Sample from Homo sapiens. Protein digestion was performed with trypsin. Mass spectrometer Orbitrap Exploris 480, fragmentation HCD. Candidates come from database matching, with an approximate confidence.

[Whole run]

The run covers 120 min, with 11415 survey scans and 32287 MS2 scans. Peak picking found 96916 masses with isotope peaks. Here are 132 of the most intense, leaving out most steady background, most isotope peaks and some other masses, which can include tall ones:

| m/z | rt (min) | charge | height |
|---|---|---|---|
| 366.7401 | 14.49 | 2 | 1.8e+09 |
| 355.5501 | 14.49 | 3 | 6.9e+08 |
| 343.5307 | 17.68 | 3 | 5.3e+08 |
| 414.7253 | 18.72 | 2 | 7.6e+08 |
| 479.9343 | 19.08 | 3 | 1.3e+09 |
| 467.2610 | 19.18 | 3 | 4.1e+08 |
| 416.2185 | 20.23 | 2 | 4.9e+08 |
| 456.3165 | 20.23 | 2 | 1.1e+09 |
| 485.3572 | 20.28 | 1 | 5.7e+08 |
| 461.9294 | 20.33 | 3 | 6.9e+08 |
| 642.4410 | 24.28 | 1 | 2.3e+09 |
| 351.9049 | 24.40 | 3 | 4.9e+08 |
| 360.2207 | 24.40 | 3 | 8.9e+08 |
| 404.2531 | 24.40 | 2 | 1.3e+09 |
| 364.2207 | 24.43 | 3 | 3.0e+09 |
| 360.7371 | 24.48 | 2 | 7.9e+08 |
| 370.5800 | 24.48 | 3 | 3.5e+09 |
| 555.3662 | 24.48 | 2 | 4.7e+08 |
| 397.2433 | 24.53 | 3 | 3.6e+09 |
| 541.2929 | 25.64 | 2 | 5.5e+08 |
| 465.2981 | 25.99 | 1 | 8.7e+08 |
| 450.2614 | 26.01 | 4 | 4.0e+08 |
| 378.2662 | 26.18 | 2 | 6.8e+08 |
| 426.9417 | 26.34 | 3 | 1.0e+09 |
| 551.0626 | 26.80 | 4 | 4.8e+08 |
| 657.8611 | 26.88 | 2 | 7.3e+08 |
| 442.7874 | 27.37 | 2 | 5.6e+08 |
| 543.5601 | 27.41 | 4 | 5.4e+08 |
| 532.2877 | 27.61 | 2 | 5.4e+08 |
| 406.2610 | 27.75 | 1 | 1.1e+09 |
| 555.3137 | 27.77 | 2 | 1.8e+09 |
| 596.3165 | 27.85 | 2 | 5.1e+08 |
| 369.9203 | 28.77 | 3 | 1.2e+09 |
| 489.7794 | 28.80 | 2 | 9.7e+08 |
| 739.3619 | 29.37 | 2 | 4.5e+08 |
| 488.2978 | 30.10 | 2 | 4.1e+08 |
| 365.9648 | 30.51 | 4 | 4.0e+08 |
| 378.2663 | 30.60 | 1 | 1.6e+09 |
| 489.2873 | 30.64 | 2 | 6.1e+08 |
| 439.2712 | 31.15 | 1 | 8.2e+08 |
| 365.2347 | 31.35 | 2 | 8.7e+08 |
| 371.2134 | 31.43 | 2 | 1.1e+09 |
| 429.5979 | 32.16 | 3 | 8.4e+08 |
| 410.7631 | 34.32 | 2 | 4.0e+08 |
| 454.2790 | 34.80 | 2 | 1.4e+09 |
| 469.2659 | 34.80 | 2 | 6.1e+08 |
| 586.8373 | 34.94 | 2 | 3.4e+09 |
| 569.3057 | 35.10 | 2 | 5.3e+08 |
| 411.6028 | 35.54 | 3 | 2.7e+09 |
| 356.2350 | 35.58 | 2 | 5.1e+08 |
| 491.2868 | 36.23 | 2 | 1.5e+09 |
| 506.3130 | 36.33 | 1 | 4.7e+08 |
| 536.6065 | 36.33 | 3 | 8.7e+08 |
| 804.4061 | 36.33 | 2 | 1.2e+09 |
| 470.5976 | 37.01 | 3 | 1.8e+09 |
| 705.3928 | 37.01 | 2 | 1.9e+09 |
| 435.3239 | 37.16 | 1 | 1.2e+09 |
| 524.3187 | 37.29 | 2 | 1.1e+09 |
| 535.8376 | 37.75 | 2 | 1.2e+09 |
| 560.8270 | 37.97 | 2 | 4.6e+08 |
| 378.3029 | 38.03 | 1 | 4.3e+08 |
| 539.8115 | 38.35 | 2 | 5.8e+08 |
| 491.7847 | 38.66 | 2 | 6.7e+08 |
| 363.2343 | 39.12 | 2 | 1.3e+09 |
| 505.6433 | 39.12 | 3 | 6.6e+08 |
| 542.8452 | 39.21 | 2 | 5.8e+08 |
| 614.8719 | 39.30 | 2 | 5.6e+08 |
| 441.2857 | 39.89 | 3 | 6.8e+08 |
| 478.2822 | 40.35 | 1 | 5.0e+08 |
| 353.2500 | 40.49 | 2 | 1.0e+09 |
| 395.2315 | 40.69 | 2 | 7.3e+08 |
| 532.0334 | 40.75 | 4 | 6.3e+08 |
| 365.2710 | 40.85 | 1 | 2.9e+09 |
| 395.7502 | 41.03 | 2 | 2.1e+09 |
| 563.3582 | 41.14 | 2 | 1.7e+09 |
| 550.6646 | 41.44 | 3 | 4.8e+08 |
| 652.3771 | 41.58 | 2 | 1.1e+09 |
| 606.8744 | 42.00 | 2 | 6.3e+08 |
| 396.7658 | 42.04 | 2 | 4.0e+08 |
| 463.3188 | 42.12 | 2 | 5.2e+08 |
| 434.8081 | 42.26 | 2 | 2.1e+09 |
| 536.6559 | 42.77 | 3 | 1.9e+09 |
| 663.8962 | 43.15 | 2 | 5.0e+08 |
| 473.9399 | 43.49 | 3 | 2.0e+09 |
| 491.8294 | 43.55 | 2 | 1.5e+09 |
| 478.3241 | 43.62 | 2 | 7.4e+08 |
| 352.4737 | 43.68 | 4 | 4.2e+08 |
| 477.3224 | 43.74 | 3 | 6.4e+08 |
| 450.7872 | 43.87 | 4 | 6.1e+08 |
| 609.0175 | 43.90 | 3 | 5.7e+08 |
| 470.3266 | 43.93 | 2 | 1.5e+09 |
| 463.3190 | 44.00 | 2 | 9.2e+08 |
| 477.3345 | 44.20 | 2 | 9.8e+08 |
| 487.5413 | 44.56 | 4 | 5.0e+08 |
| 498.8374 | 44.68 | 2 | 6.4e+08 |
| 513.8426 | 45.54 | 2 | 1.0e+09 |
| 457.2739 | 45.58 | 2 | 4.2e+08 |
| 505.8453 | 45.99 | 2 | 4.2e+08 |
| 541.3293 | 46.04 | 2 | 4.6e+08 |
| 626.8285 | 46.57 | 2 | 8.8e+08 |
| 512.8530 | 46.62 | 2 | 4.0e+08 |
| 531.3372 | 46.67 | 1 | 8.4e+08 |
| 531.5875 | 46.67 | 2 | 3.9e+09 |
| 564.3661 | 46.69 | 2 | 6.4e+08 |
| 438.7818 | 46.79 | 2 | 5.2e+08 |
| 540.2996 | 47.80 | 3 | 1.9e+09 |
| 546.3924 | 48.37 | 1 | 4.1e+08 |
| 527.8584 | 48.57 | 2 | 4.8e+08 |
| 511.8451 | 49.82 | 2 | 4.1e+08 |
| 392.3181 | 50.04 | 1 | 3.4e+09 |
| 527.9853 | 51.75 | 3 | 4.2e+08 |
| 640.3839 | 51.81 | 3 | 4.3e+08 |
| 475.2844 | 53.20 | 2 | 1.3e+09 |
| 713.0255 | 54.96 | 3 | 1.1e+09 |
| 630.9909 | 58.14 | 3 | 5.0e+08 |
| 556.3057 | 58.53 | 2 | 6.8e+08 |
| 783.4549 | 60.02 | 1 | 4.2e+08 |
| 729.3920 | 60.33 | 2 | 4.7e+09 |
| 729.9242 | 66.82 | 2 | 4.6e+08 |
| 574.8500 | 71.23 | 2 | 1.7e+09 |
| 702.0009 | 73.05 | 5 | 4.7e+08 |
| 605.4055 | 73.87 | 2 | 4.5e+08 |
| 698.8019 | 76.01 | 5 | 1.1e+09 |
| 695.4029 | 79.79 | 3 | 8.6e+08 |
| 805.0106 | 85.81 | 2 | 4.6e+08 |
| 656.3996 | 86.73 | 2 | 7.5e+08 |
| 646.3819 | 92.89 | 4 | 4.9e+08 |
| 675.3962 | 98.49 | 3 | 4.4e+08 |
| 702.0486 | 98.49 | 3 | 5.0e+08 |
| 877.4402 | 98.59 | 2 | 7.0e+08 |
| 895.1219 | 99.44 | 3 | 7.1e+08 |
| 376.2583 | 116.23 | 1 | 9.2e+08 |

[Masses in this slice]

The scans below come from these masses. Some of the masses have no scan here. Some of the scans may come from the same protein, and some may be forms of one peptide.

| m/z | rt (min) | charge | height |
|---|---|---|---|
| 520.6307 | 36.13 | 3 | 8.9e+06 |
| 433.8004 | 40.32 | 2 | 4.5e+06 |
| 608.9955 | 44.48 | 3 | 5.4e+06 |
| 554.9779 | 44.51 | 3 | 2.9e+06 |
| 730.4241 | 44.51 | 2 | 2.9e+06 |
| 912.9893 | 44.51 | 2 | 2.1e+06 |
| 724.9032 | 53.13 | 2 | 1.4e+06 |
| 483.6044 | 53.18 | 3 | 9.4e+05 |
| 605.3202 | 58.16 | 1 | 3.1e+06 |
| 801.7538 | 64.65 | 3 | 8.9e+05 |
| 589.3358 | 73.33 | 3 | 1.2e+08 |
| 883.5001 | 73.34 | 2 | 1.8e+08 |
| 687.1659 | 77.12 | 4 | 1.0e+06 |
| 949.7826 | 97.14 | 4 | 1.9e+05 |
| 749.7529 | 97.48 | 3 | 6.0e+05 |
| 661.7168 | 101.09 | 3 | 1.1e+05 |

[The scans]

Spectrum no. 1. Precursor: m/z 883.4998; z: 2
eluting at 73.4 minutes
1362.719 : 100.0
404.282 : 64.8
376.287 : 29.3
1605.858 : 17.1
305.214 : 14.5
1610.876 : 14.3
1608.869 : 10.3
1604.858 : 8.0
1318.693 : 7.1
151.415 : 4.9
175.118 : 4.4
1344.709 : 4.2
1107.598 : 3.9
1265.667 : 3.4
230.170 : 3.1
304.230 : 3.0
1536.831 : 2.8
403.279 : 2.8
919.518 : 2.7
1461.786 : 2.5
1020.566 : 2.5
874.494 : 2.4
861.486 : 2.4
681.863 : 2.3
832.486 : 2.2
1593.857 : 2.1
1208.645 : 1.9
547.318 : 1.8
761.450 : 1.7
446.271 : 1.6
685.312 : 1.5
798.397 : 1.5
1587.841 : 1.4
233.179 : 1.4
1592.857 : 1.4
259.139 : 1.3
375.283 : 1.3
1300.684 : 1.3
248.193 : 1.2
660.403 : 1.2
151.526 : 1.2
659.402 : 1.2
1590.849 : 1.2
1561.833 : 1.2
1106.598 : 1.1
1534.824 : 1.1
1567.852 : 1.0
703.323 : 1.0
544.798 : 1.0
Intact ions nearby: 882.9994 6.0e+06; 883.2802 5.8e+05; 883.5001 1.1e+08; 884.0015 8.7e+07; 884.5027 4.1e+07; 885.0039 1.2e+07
Match: (tmtpro)-VPGTSTSATLTGLTR (99%)
Source protein: Fibronectin (FN1, P02751)
Ion assignments: 175.118 -> y1 +R, 446.271 -> y4 +GLT, 547.318 -> y5 +T, 660.403 -> y6 +L, 761.450 -> y7 +T, 832.486 -> y8 +A, 919.518 -> y9 +S, 1020.566 -> y10 +T, 1107.598 -> y11 +S, 1208.645 -> y12 +T, 1265.667 -> y13 +G, 1362.719 -> y14 +P, 681.863 -> y14++, 404.282 -> b1 +(tmtpro)-V, 659.402 -> b4 +PGT, 1106.598 -> b9, 259.139 -> y2-NH3, 1344.709 -> y14-H2O, 376.287 -> a1, 874.494 -> prec-H2O++, 305.214 -> cleaved tag

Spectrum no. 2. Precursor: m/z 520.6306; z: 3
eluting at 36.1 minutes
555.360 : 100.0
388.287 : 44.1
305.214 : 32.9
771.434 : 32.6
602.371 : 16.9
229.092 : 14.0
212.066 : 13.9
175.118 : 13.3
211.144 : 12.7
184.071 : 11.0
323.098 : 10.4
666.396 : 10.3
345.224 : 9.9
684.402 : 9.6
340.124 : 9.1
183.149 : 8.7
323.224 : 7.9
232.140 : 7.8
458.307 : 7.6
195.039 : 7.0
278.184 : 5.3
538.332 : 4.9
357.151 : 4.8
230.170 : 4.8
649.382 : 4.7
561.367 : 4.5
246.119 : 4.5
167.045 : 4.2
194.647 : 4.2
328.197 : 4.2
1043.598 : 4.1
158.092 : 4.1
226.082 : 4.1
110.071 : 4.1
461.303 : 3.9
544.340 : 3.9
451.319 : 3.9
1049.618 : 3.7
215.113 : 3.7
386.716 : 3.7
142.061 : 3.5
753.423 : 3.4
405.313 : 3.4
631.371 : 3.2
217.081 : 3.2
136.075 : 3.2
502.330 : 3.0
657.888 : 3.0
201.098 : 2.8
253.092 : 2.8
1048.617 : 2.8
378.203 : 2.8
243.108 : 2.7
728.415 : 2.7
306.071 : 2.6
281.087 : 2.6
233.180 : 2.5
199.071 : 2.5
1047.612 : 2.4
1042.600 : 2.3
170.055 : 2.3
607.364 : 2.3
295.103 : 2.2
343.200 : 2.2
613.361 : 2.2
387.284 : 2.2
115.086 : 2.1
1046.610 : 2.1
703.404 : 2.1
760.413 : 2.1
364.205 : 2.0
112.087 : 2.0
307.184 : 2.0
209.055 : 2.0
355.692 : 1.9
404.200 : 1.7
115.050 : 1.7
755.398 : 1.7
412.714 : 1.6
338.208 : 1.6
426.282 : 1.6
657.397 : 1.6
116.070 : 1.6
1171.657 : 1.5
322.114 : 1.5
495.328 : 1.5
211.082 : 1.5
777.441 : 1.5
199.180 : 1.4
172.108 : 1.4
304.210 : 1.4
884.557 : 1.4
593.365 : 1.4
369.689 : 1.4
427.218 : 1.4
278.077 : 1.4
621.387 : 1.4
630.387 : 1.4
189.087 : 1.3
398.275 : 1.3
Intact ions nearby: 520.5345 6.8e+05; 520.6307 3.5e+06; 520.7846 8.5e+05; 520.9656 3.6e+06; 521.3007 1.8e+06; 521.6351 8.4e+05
Match: NNQK(tmtpro)SEPLIGR (99%)
Source protein: Fibronectin (FN1, P02751)
Ion assignments: 175.118 -> y1 +R, 232.140 -> y2 +G, 345.224 -> y3 +I, 458.307 -> y4 +L, 555.360 -> y5 +P, 278.184 -> y5++, 684.402 -> y6 +E, 771.434 -> y7 +S, 602.371 -> y8++ +K(tmtpro), 666.396 -> y9++ +Q, 229.092 -> b2 +NN, 357.151 -> b3 +Q, 158.092 -> y1-NH3, 215.113 -> y2-NH3, 328.197 -> y3-NH3, 538.332 -> y5-NH3, 753.423 -> y7-H2O, 593.365 -> y8-H2O++, 657.397 -> y9-H2O++, 657.888 -> y9-NH3++, 211.082 -> b2-H2O, 212.066 -> b2-NH3, 340.124 -> b3-NH3, 386.716 -> b4-NH3++, 201.098 -> a2, 183.149 -> int(PL-CO), 189.087 -> int(SE-CO), 199.071 -> int(SE-H2O), 211.144 -> int(PL), 217.081 -> int(SE), 243.108 -> int(NQ), 427.218 -> int(SEPL), 561.367 -> int(QK(tmtpro)), 631.371 -> int(K(tmtpro)SE-H2O), 649.382 -> int(K(tmtpro)SE), 777.441 -> int(QK(tmtpro)SE), 112.087 -> immonium R-NH3, 305.214 -> cleaved tag

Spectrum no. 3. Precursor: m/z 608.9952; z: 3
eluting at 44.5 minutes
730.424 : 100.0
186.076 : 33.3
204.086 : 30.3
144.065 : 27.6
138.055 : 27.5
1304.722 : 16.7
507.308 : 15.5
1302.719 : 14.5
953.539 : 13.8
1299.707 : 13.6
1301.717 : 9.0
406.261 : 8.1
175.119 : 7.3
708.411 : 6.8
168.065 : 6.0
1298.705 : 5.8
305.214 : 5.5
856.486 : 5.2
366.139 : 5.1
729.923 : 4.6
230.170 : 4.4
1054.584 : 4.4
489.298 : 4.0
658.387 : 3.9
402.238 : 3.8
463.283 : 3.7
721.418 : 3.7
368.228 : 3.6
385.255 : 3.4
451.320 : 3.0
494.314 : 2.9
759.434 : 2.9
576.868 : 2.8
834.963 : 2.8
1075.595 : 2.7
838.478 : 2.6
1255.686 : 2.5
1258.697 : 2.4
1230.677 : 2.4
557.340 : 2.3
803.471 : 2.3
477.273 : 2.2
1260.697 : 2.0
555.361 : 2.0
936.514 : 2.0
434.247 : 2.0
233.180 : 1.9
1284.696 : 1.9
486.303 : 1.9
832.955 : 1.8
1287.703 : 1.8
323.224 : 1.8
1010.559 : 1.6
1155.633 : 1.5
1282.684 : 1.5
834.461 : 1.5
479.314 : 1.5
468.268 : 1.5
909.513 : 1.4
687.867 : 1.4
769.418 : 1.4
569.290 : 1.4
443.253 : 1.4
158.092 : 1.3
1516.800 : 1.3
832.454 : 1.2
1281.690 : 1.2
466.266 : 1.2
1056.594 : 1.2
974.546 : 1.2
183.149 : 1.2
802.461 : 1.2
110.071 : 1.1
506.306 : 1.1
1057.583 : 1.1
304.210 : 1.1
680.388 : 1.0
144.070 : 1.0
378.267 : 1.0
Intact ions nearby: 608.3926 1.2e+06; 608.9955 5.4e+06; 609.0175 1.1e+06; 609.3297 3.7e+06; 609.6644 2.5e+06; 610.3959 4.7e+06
Match: (tmtpro)-TTPPTTATPIR and O-linked sugar of composition HexNAc1Hex1 (+365.132 Da), position not fixed by the fragments (90%)
Source protein: Fibronectin (FN1, P02751)
Ion assignments: 175.119 -> y1 +R, 385.255 -> y3 +PI, 486.303 -> y4 +T, 557.340 -> y5 +A, 658.387 -> y6 +T, 759.434 -> y7 +T, 856.486 -> y8 +P, 953.539 -> y9 +P, 477.273 -> y9++, 1054.584 -> y10 +T, 406.261 -> b1 +(tmtpro)-T, 507.308 -> b2 +T, 802.461 -> b5 +PPT, 974.546 -> b7 +TA, 1075.595 -> b8 +T, 158.092 -> y1-NH3, 368.228 -> y3-NH3, 838.478 -> y8-H2O, 936.514 -> y9-NH3, 468.268 -> y9-H2O++, 489.298 -> b2-H2O, 1057.583 -> b8-H2O, 378.267 -> a1, 479.314 -> a2, 138.055 -> HexNAc fragment oxonium, 144.065 -> HexNAc fragment oxonium, 168.065 -> HexNAc-2H2O oxonium, 186.076 -> HexNAc-H2O oxonium, 204.086 -> HexNAc oxonium, 366.139 -> HexHexNAc oxonium, 730.424 -> Y0++, 569.290 -> int(PPTTAT), 305.214 -> cleaved tag

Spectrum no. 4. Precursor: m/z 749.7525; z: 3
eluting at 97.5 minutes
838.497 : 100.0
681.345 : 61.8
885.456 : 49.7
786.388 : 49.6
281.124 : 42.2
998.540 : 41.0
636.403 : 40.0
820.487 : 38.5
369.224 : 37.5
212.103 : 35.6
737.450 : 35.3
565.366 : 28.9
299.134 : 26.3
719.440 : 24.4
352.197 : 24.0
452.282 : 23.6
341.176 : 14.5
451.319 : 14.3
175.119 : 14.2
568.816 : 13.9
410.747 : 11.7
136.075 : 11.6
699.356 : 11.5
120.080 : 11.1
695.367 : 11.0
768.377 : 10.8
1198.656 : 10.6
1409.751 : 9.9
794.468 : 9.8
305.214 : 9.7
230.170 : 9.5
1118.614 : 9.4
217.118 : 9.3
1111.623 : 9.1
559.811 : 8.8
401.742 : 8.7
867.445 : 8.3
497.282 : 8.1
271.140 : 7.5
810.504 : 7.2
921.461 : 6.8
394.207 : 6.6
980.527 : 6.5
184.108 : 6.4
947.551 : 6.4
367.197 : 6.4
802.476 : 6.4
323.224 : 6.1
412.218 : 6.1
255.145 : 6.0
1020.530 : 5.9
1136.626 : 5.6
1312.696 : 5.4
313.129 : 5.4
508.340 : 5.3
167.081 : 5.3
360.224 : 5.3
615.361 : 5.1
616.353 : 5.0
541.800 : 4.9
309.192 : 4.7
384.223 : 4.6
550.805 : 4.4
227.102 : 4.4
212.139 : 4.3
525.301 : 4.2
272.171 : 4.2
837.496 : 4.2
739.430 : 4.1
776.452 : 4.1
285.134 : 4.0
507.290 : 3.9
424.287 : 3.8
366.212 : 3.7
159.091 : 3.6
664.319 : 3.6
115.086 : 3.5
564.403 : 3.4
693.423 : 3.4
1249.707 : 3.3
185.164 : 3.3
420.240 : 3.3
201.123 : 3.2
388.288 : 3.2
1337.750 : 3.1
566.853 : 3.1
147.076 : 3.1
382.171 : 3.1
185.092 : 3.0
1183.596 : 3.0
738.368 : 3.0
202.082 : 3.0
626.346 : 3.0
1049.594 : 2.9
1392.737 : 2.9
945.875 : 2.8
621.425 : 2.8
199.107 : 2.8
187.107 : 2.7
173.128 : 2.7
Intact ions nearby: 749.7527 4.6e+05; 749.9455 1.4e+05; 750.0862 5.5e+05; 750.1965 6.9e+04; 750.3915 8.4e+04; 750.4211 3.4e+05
Match: (tmtpro)-FLATTPNSLLVSW(ox)QPPR (90%)
Source protein: Fibronectin (FN1, P02751)
Ion assignments: 175.119 -> y1 +R, 272.171 -> y2 +P, 369.224 -> y3 +P, 497.282 -> y4 +Q, 699.356 -> y5 +W(ox), 786.388 -> y6 +S, 885.456 -> y7 +V, 998.540 -> y8 +L, 1111.623 -> y9 +L, 1198.656 -> y10 +S, 1312.696 -> y11 +N, 1409.751 -> y12 +P, 452.282 -> b1 +(tmtpro)-F, 565.366 -> b2 +L, 636.403 -> b3 +A, 737.450 -> b4 +T, 838.497 -> b5 +T, 1049.594 -> b7 +PN, 1136.626 -> b8 +S, 1249.707 -> b9 +L, 255.145 -> y2-NH3, 352.197 -> y3-NH3, 768.377 -> y6-H2O, 867.445 -> y7-H2O, 980.527 -> y8-H2O, 1392.737 -> y12-NH3, 719.440 -> b4-H2O, 820.487 -> b5-H2O, 1118.614 -> b8-H2O, 424.287 -> a1, 810.504 -> a5, 173.128 -> int(SL-CO), 184.108 -> int(PN-CO), 187.107 -> int(VS), 199.107 -> int(TP), 201.123 -> int(SL), 202.082 -> int(NS), 212.103 -> int(PN), 281.124 -> int(PNS-H2O), 299.134 -> int(PNS), 412.218 -> int(PNSL), 525.301 -> int(PNSLL), 120.080 -> immonium F, 159.091 -> immonium W, 305.214 -> cleaved tag

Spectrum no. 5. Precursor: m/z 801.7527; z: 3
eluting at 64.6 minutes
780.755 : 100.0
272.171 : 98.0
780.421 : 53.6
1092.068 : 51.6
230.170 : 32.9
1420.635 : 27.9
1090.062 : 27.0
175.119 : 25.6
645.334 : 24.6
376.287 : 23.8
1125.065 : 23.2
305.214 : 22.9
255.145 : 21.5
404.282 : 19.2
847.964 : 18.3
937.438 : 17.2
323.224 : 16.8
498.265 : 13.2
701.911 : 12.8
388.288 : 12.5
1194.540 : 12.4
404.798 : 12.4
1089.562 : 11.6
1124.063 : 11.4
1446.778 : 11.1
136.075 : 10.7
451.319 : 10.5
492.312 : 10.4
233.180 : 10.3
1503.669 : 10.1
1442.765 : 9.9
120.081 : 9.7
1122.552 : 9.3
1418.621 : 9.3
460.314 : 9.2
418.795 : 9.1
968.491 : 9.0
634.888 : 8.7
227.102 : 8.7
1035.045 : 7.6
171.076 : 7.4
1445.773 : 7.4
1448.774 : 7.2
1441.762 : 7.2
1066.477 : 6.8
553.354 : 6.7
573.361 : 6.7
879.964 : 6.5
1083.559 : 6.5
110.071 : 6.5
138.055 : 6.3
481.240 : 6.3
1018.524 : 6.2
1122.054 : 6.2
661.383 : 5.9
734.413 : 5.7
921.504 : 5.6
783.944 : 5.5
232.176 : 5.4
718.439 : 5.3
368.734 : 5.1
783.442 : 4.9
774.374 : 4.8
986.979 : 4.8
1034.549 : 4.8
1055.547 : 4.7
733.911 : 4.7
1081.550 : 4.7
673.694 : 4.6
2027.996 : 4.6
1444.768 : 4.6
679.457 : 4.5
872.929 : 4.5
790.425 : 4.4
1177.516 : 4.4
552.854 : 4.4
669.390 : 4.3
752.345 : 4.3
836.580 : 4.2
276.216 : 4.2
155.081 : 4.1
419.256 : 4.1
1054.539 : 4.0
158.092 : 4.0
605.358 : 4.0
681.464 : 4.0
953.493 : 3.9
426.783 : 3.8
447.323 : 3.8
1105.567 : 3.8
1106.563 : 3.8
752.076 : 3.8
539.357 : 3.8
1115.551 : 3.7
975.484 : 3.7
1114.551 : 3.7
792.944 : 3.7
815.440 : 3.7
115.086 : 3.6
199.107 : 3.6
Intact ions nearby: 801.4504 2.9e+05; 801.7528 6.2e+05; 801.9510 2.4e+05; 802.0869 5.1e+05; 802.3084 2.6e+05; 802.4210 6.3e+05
Match: (tmtpro)-VK(tmtpro)M(ox)PEQEYEFPEPR (99%)
Source protein: Anthrax toxin receptor 1 (ANTXR1, Q9H6X2)
Ion assignments: 175.119 -> y1 +R, 272.171 -> y2 +P, 498.265 -> y4 +PE, 645.334 -> y5 +F, 774.374 -> y6 +E, 937.438 -> y7 +Y, 1066.477 -> y8 +E, 1194.540 -> y9 +Q, 1420.635 -> y11 +PE, 404.282 -> b1 +(tmtpro)-V, 836.580 -> b2 +K(tmtpro), 418.795 -> b2++, 492.312 -> b3++ +M(ox), 605.358 -> b5++ +PE, 669.390 -> b6++ +Q, 733.911 -> b7++ +E, 815.440 -> b8++ +Y, 879.964 -> b9++ +E, 953.493 -> b10++ +F, 158.092 -> y1-NH3, 255.145 -> y2-NH3, 481.240 -> y4-NH3, 1177.516 -> y9-NH3, 1503.669 -> y12-CH4SO, 1106.563 -> b13-NH3++, 376.287 -> a1, 780.421 -> prec-CH4SO+++, 120.081 -> immonium F, 136.075 -> immonium Y, 305.214 -> cleaved tag, 734.413 -> b7++ M+1, 780.755 -> prec-CH4SO+++ M+1

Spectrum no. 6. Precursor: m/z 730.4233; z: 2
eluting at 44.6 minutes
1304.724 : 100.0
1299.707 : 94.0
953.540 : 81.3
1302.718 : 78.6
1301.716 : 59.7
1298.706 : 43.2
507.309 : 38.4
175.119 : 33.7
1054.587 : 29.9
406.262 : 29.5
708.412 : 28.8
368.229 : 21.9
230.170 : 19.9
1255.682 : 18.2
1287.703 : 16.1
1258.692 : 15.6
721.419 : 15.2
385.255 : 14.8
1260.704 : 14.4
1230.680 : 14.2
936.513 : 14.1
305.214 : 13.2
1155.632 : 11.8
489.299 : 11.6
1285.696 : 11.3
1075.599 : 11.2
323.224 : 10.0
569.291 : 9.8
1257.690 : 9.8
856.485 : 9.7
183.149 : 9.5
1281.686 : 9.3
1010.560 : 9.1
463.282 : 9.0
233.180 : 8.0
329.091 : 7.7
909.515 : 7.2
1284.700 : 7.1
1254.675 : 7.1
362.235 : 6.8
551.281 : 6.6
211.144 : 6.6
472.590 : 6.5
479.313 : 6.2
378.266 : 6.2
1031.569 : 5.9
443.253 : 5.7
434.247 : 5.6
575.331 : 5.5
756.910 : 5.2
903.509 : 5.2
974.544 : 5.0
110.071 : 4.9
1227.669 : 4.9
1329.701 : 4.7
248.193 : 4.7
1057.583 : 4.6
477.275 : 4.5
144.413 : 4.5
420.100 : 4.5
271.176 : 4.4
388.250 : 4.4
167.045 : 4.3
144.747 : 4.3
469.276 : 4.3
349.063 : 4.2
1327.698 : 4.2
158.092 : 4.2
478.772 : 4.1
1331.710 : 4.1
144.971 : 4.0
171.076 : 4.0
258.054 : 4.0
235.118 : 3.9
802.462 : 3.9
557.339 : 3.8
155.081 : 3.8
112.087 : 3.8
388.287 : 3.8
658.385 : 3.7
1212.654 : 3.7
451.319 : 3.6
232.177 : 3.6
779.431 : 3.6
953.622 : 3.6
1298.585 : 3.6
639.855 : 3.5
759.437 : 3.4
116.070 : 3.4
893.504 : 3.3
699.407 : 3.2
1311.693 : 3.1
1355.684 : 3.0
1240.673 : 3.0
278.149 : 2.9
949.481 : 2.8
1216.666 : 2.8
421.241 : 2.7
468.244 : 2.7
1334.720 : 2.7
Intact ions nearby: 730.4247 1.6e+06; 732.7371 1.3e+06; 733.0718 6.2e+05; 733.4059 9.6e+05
Match: (tmtpro)-TTPPTTATPIR (99%)
Source protein: Fibronectin (FN1, P02751)
Ion assignments: 175.119 -> y1 +R, 385.255 -> y3 +PI, 557.339 -> y5 +AT, 658.385 -> y6 +T, 759.437 -> y7 +T, 856.485 -> y8 +P, 953.540 -> y9 +P, 477.275 -> y9++, 1054.587 -> y10 +T, 406.262 -> b1 +(tmtpro)-T, 507.309 -> b2 +T, 802.462 -> b5 +PPT, 903.509 -> b6 +T, 974.544 -> b7 +A, 1075.599 -> b8 +T, 158.092 -> y1-NH3, 271.176 -> y2-NH3, 368.229 -> y3-NH3, 469.276 -> y4-NH3, 936.513 -> y9-NH3, 489.299 -> b2-H2O, 1057.583 -> b8-H2O, 378.266 -> a1, 479.313 -> a2, 721.419 -> prec-H2O++, 468.244 -> int(PPTTA), 569.291 -> int(PPTTAT), 112.087 -> immonium R-NH3, 305.214 -> cleaved tag

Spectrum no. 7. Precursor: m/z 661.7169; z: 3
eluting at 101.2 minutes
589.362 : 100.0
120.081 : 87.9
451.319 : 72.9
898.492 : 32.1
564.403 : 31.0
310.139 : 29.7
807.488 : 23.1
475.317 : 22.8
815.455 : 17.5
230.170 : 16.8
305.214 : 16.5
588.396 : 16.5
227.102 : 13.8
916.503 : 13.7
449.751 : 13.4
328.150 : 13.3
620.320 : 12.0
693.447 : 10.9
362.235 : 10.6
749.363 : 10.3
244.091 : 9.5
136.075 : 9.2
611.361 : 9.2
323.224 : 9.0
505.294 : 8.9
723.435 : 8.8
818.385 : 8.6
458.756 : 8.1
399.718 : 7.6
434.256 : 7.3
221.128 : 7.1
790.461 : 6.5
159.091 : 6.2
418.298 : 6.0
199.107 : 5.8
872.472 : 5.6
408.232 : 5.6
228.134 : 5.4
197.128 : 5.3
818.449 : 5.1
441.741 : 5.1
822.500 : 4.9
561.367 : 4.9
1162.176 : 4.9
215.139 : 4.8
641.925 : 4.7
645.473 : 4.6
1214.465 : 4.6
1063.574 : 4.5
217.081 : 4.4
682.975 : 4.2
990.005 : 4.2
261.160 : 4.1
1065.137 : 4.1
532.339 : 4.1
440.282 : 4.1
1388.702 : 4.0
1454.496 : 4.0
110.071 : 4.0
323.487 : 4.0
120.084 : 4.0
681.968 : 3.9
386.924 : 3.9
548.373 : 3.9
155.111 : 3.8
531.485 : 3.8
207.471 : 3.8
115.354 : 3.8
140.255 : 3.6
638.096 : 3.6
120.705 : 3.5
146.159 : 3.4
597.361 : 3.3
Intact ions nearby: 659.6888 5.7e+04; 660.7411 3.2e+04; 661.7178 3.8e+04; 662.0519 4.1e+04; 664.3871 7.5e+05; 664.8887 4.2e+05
Match: (tmtpro)-GINPETFLNEIK(tmtpro) (99%)
Source protein: Integrin alpha-11 (ITGA11, Q9UKX5)
Ion assignments: 451.319 -> y1 +K(tmtpro), 564.403 -> y2 +I, 693.447 -> y3 +E, 807.488 -> y4 +N, 362.235 -> b1 +(tmtpro)-G, 475.317 -> b2 +I, 589.362 -> b3 +N, 815.455 -> b5 +PE, 916.503 -> b6 +T, 1063.574 -> b7 +F, 790.461 -> y4-NH3, 898.492 -> b6-H2O, 561.367 -> a3, 199.107 -> int(PE-CO), 227.102 -> int(PE), 228.134 -> int(IN), 244.091 -> int(NE), 261.160 -> int(FL), 310.139 -> int(PET-H2O), 328.150 -> int(PET), 120.081 -> immonium F, 305.214 -> cleaved tag

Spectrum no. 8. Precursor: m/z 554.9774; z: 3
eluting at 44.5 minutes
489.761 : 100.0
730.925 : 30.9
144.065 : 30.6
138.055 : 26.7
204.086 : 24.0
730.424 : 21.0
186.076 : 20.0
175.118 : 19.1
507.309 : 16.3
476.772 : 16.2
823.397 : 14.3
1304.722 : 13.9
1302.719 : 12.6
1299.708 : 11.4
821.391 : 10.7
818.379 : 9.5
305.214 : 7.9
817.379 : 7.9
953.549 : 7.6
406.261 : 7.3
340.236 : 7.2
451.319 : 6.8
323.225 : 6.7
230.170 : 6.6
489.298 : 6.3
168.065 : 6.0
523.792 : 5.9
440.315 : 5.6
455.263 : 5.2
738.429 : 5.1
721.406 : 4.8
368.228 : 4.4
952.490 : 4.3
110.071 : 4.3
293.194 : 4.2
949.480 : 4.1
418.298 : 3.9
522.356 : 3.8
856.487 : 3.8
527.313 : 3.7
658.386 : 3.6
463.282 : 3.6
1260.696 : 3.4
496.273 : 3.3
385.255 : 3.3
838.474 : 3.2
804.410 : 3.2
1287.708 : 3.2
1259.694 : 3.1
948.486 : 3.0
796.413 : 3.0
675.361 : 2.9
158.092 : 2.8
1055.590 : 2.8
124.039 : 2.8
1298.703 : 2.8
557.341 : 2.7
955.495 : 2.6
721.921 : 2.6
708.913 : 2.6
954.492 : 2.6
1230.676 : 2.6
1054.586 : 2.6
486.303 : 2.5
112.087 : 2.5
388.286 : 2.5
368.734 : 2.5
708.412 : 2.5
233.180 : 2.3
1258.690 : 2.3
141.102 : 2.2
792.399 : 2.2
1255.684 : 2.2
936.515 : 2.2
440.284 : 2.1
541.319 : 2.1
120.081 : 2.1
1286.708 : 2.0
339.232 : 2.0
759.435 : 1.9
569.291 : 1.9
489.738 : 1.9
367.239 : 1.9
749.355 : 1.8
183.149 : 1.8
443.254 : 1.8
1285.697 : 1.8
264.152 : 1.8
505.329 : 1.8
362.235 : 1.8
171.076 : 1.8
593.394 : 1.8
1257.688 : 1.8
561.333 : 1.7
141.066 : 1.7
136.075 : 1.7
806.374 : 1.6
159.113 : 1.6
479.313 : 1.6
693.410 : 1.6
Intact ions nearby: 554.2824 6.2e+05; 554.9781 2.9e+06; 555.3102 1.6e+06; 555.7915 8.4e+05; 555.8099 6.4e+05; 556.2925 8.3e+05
Match: (tmtpro)-TTPPTTATPIR, carrying O-linked sugar of composition HexNAc1 (+203.079 Da) at an undetermined site (90%)
Source protein: Fibronectin (FN1, P02751)
Ion assignments: 175.118 -> y1 +R, 385.255 -> y3 +PI, 486.303 -> y4 +T, 557.341 -> y5 +A, 658.386 -> y6 +T, 759.435 -> y7 +T, 856.487 -> y8 +P, 1054.586 -> y10 +TP, 406.261 -> b1 +(tmtpro)-T, 507.309 -> b2 +T, 158.092 -> y1-NH3, 368.228 -> y3-NH3, 838.474 -> y8-H2O, 936.515 -> y9-NH3, 489.298 -> b2-H2O, 479.313 -> a2, 138.055 -> HexNAc fragment oxonium, 144.065 -> HexNAc fragment oxonium, 168.065 -> HexNAc-2H2O oxonium, 186.076 -> HexNAc-H2O oxonium, 204.086 -> HexNAc oxonium, 730.424 -> Y0++, 569.291 -> int(PPTTAT), 112.087 -> immonium R-NH3, 305.214 -> cleaved tag, 730.925 -> Y0++ M+1, 1055.590 -> y10 M+1

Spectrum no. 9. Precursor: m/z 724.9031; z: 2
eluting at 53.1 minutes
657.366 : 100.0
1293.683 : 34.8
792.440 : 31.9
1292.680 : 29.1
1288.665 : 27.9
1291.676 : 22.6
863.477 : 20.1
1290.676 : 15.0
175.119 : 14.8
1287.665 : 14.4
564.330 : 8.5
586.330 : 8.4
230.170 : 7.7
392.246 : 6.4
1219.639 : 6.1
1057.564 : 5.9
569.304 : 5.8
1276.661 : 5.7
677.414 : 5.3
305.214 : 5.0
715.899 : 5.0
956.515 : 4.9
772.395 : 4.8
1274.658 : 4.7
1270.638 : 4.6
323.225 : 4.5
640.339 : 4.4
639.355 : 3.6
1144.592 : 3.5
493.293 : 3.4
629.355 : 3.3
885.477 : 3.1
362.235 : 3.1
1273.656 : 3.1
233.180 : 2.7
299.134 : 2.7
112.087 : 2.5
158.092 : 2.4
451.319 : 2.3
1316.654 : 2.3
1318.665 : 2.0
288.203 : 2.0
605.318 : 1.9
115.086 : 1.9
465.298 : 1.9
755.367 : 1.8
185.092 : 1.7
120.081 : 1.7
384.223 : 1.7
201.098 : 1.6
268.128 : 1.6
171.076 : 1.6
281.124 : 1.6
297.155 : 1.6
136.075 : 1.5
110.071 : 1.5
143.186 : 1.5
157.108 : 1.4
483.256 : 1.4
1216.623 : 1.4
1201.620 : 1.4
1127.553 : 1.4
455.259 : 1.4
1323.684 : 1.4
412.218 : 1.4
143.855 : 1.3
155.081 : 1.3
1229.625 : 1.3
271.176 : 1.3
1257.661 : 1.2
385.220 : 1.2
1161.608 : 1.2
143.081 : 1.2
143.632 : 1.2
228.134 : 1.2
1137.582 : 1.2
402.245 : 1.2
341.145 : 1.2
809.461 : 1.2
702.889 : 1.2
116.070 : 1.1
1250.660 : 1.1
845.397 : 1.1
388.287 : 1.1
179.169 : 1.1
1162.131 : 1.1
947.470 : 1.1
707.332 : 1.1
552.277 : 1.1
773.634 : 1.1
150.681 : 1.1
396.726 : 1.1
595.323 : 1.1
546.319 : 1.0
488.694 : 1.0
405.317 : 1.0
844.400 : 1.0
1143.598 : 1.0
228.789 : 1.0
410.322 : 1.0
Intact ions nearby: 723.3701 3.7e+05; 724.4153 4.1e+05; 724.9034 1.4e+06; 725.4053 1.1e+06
Match: (tmtpro)-STAIDAPSNLR (99%)
Source protein: Fibronectin (FN1, P02751)
Ion assignments: 175.119 -> y1 +R, 288.203 -> y2 +L, 402.245 -> y3 +N, 586.330 -> y5 +PS, 657.366 -> y6 +A, 772.395 -> y7 +D, 885.477 -> y8 +I, 956.515 -> y9 +A, 1057.564 -> y10 +T, 392.246 -> b1 +(tmtpro)-S, 493.293 -> b2 +T, 564.330 -> b3 +A, 677.414 -> b4 +I, 792.440 -> b5 +D, 863.477 -> b6 +A, 1161.608 -> b9 +PSN, 157.108 -> y1-H2O, 158.092 -> y1-NH3, 271.176 -> y2-NH3, 385.220 -> y3-NH3, 569.304 -> y5-NH3, 639.355 -> y6-H2O, 640.339 -> y6-NH3, 755.367 -> y7-NH3, 546.319 -> b3-H2O, 1143.598 -> b9-H2O, 1257.661 -> b10-NH3, 465.298 -> a2, 715.899 -> prec-H2O++, 185.092 -> int(PS), 228.134 -> int(NL), 281.124 -> int(PSN-H2O), 299.134 -> int(PSN), 412.218 -> int(PSNL), 112.087 -> immonium R-NH3, 305.214 -> cleaved tag

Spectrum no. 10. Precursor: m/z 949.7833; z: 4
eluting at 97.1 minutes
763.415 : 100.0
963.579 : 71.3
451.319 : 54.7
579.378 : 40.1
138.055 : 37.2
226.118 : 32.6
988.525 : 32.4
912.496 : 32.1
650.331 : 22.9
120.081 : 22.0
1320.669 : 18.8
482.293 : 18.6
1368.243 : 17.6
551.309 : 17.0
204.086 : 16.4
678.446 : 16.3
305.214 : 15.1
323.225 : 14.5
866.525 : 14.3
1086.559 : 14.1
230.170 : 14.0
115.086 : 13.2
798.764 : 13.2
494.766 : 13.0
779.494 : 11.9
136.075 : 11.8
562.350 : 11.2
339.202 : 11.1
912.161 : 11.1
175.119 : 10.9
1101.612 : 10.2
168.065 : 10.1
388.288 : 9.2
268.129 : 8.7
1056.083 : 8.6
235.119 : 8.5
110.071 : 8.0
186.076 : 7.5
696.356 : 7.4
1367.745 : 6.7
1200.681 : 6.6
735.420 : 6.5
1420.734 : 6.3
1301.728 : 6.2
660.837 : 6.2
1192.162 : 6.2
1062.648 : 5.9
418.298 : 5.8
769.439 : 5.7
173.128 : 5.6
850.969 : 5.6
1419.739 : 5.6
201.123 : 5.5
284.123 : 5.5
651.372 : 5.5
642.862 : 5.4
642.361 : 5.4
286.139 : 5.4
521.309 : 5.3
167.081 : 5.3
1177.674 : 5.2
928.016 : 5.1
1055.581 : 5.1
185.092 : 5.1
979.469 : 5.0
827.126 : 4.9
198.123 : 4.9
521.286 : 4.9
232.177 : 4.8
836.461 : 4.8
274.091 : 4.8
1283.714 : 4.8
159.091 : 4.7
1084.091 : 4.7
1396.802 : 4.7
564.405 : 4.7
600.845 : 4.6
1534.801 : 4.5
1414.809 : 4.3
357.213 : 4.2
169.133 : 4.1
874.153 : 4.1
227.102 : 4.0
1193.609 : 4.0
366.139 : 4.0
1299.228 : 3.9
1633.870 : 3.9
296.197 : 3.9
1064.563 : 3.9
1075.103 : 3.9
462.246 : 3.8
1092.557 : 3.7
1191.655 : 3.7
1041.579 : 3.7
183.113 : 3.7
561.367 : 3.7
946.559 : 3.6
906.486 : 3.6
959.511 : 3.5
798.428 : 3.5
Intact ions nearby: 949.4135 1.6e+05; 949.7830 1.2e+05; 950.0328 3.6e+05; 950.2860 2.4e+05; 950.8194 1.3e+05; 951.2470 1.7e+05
Match: (tmtpro)-TDELPQLVTLPHPNLHGPEILDVPSTVQK(tmtpro) (99%)
Source protein: Fibronectin (FN1, P02751)
Ion assignments: 451.319 -> y1 +K(tmtpro), 579.378 -> y2 +Q, 678.446 -> y3 +V, 779.494 -> y4 +T, 866.525 -> y5 +S, 963.579 -> y6 +P, 482.293 -> y6++, 1062.648 -> y7 +V, 1177.674 -> y8 +D, 1191.655 -> y19++, 521.286 -> b2 +(tmtpro)-TD, 650.331 -> b3 +E, 763.415 -> b4 +L, 988.525 -> b6 +PQ, 1101.612 -> b7 +L, 1200.681 -> b8 +V, 1301.728 -> b9 +T, 1414.809 -> b10 +L, 1055.581 -> b16++, 1084.091 -> b17++ +G, 798.428 -> b19+++ +PE, 1367.745 -> b22++ +ILD, 912.161 -> b22+++, 561.367 -> y2-H2O, 562.350 -> y2-NH3, 946.559 -> y6-NH3, 1283.714 -> b9-H2O, 1396.802 -> b10-H2O, 735.420 -> a4, 167.081 -> int(PS-H2O), 173.128 -> int(VT-CO), 183.113 -> int(VT-H2O), 185.092 -> int(PS), 198.123 -> int(PQ-CO), 201.123 -> int(VT), 226.118 -> int(PQ), 227.102 -> int(PE), 235.119 -> int(PH), 268.129 -> int(PST-H2O), 284.123 -> int(GPE), 286.139 -> int(PST), 339.202 -> int(LPQ), 462.246 -> int(HPNL), 696.356 -> int(PHPNLH), 110.071 -> immonium H, 305.214 -> cleaved tag, 912.496 -> b22+++ M+1, 1056.083 -> b16++ M+1, 1192.162 -> y19++ M+1, 1368.243 -> b22++ M+1

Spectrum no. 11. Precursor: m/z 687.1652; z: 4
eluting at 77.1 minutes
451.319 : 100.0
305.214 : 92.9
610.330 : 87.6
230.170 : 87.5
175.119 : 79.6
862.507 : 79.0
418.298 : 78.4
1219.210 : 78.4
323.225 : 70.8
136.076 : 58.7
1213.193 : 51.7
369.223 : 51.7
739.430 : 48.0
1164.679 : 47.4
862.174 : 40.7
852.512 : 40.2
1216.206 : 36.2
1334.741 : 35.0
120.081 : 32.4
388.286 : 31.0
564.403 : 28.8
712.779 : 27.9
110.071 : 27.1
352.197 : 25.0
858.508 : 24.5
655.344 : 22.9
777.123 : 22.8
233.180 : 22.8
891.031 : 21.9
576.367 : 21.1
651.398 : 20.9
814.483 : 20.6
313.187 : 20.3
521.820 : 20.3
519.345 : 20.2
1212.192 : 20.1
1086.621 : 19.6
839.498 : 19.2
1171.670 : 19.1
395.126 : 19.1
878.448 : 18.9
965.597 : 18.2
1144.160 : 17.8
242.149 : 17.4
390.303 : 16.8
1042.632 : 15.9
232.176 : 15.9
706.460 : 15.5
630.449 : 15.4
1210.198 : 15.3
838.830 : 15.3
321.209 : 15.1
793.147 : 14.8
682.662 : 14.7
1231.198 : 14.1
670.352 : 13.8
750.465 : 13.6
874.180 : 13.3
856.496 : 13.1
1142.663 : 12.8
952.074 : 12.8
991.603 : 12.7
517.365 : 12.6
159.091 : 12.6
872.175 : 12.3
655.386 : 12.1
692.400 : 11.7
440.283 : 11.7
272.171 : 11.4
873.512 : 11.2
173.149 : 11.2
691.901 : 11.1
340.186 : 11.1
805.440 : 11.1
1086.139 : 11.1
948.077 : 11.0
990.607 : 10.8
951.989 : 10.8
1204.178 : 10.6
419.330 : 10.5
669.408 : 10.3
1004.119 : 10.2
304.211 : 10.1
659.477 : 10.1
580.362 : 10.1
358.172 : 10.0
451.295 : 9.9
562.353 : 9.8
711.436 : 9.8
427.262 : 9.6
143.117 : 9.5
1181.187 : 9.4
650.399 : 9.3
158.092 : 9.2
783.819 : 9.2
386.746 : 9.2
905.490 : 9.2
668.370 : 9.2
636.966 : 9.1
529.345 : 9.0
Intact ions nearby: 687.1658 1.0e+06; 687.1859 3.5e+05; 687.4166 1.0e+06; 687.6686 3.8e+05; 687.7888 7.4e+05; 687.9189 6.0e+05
Match: (tmtpro)-ITGYIIK(tmtpro)YE(me)K(tmtpro)PGSPPR (60%)
Source protein: Fibronectin (FN1, P02751), if the peptide is right
Ion assignments: 175.119 -> y1 +R, 272.171 -> y2 +P, 369.223 -> y3 +P, 610.330 -> y6 +PGS, 1042.632 -> y7 +K(tmtpro), 521.820 -> y7++, 891.031 -> y10++ +K(tmtpro)YE(me), 1004.119 -> y12++ +II, 1164.679 -> y15++ +TGY, 418.298 -> b1 +(tmtpro)-I, 519.345 -> b2 +T, 576.367 -> b3 +G, 739.430 -> b4 +Y, 852.512 -> b5 +I, 965.597 -> b6 +I, 712.779 -> b10+++, 793.147 -> b13+++ +PGS, 158.092 -> y1-NH3, 352.197 -> y3-NH3, 390.303 -> a1, 711.436 -> a4, 682.662 -> prec-H2O++++, 659.477 -> int(IIK(tmtpro)), 136.076 -> immonium Y, 305.214 -> cleaved tag

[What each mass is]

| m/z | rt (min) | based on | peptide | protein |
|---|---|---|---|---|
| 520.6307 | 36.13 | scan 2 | NNQK(tmtpro)SEPLIGR | FN1 |
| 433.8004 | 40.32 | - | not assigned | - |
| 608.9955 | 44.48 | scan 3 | (tmtpro)-TTPPTTATPIR plus O-linked sugar of composition HexNAc1Hex1 (+365.132 Da), site not determined | FN1 |
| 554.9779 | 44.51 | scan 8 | (tmtpro)-TTPPTTATPIR with O-linked sugar of composition HexNAc1 (+203.079 Da) (unlocalised) | FN1 |
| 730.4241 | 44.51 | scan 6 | (tmtpro)-TTPPTTATPIR | FN1 |
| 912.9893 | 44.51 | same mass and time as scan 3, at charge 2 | (tmtpro)-TTPPTTATPIR and O-linked sugar of composition HexNAc1Hex1 (+365.132 Da), position not fixed by the fragments | FN1 |
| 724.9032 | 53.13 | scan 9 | (tmtpro)-STAIDAPSNLR | FN1 |
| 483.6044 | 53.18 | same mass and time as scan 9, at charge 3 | (tmtpro)-STAIDAPSNLR | FN1 |
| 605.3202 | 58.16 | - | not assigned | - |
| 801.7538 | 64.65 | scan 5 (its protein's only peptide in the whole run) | (tmtpro)-VK(tmtpro)M(ox)PEQEYEFPEPR | ANTXR1 (rests on one peptide) |
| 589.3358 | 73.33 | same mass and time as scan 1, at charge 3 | (tmtpro)-VPGTSTSATLTGLTR | FN1 |
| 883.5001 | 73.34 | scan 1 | (tmtpro)-VPGTSTSATLTGLTR | FN1 |
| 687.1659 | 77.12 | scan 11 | (tmtpro)-ITGYIIK(tmtpro)YE(me)K(tmtpro)PGSPPR (uncertain) | FN1, if the peptide is right |
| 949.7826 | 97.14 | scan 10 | (tmtpro)-TDELPQLVTLPHPNLHGPEILDVPSTVQK(tmtpro) | FN1 |
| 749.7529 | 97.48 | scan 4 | (tmtpro)-FLATTPNSLLVSW(ox)QPPR | FN1 |
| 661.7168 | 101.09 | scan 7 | (tmtpro)-GINPETFLNEIK(tmtpro) | ITGA11 |

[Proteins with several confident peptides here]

- Scans 1, 2, 3, 4, 6, 8, 9 and 10: 6 peptides of Fibronectin (FN1, P02751). These scans cover residues 1991-2018, 2069-2079, 2082-2110, 2151-2161 and 2241-2255 of its 2477 residues. Scan 11 may belong here too.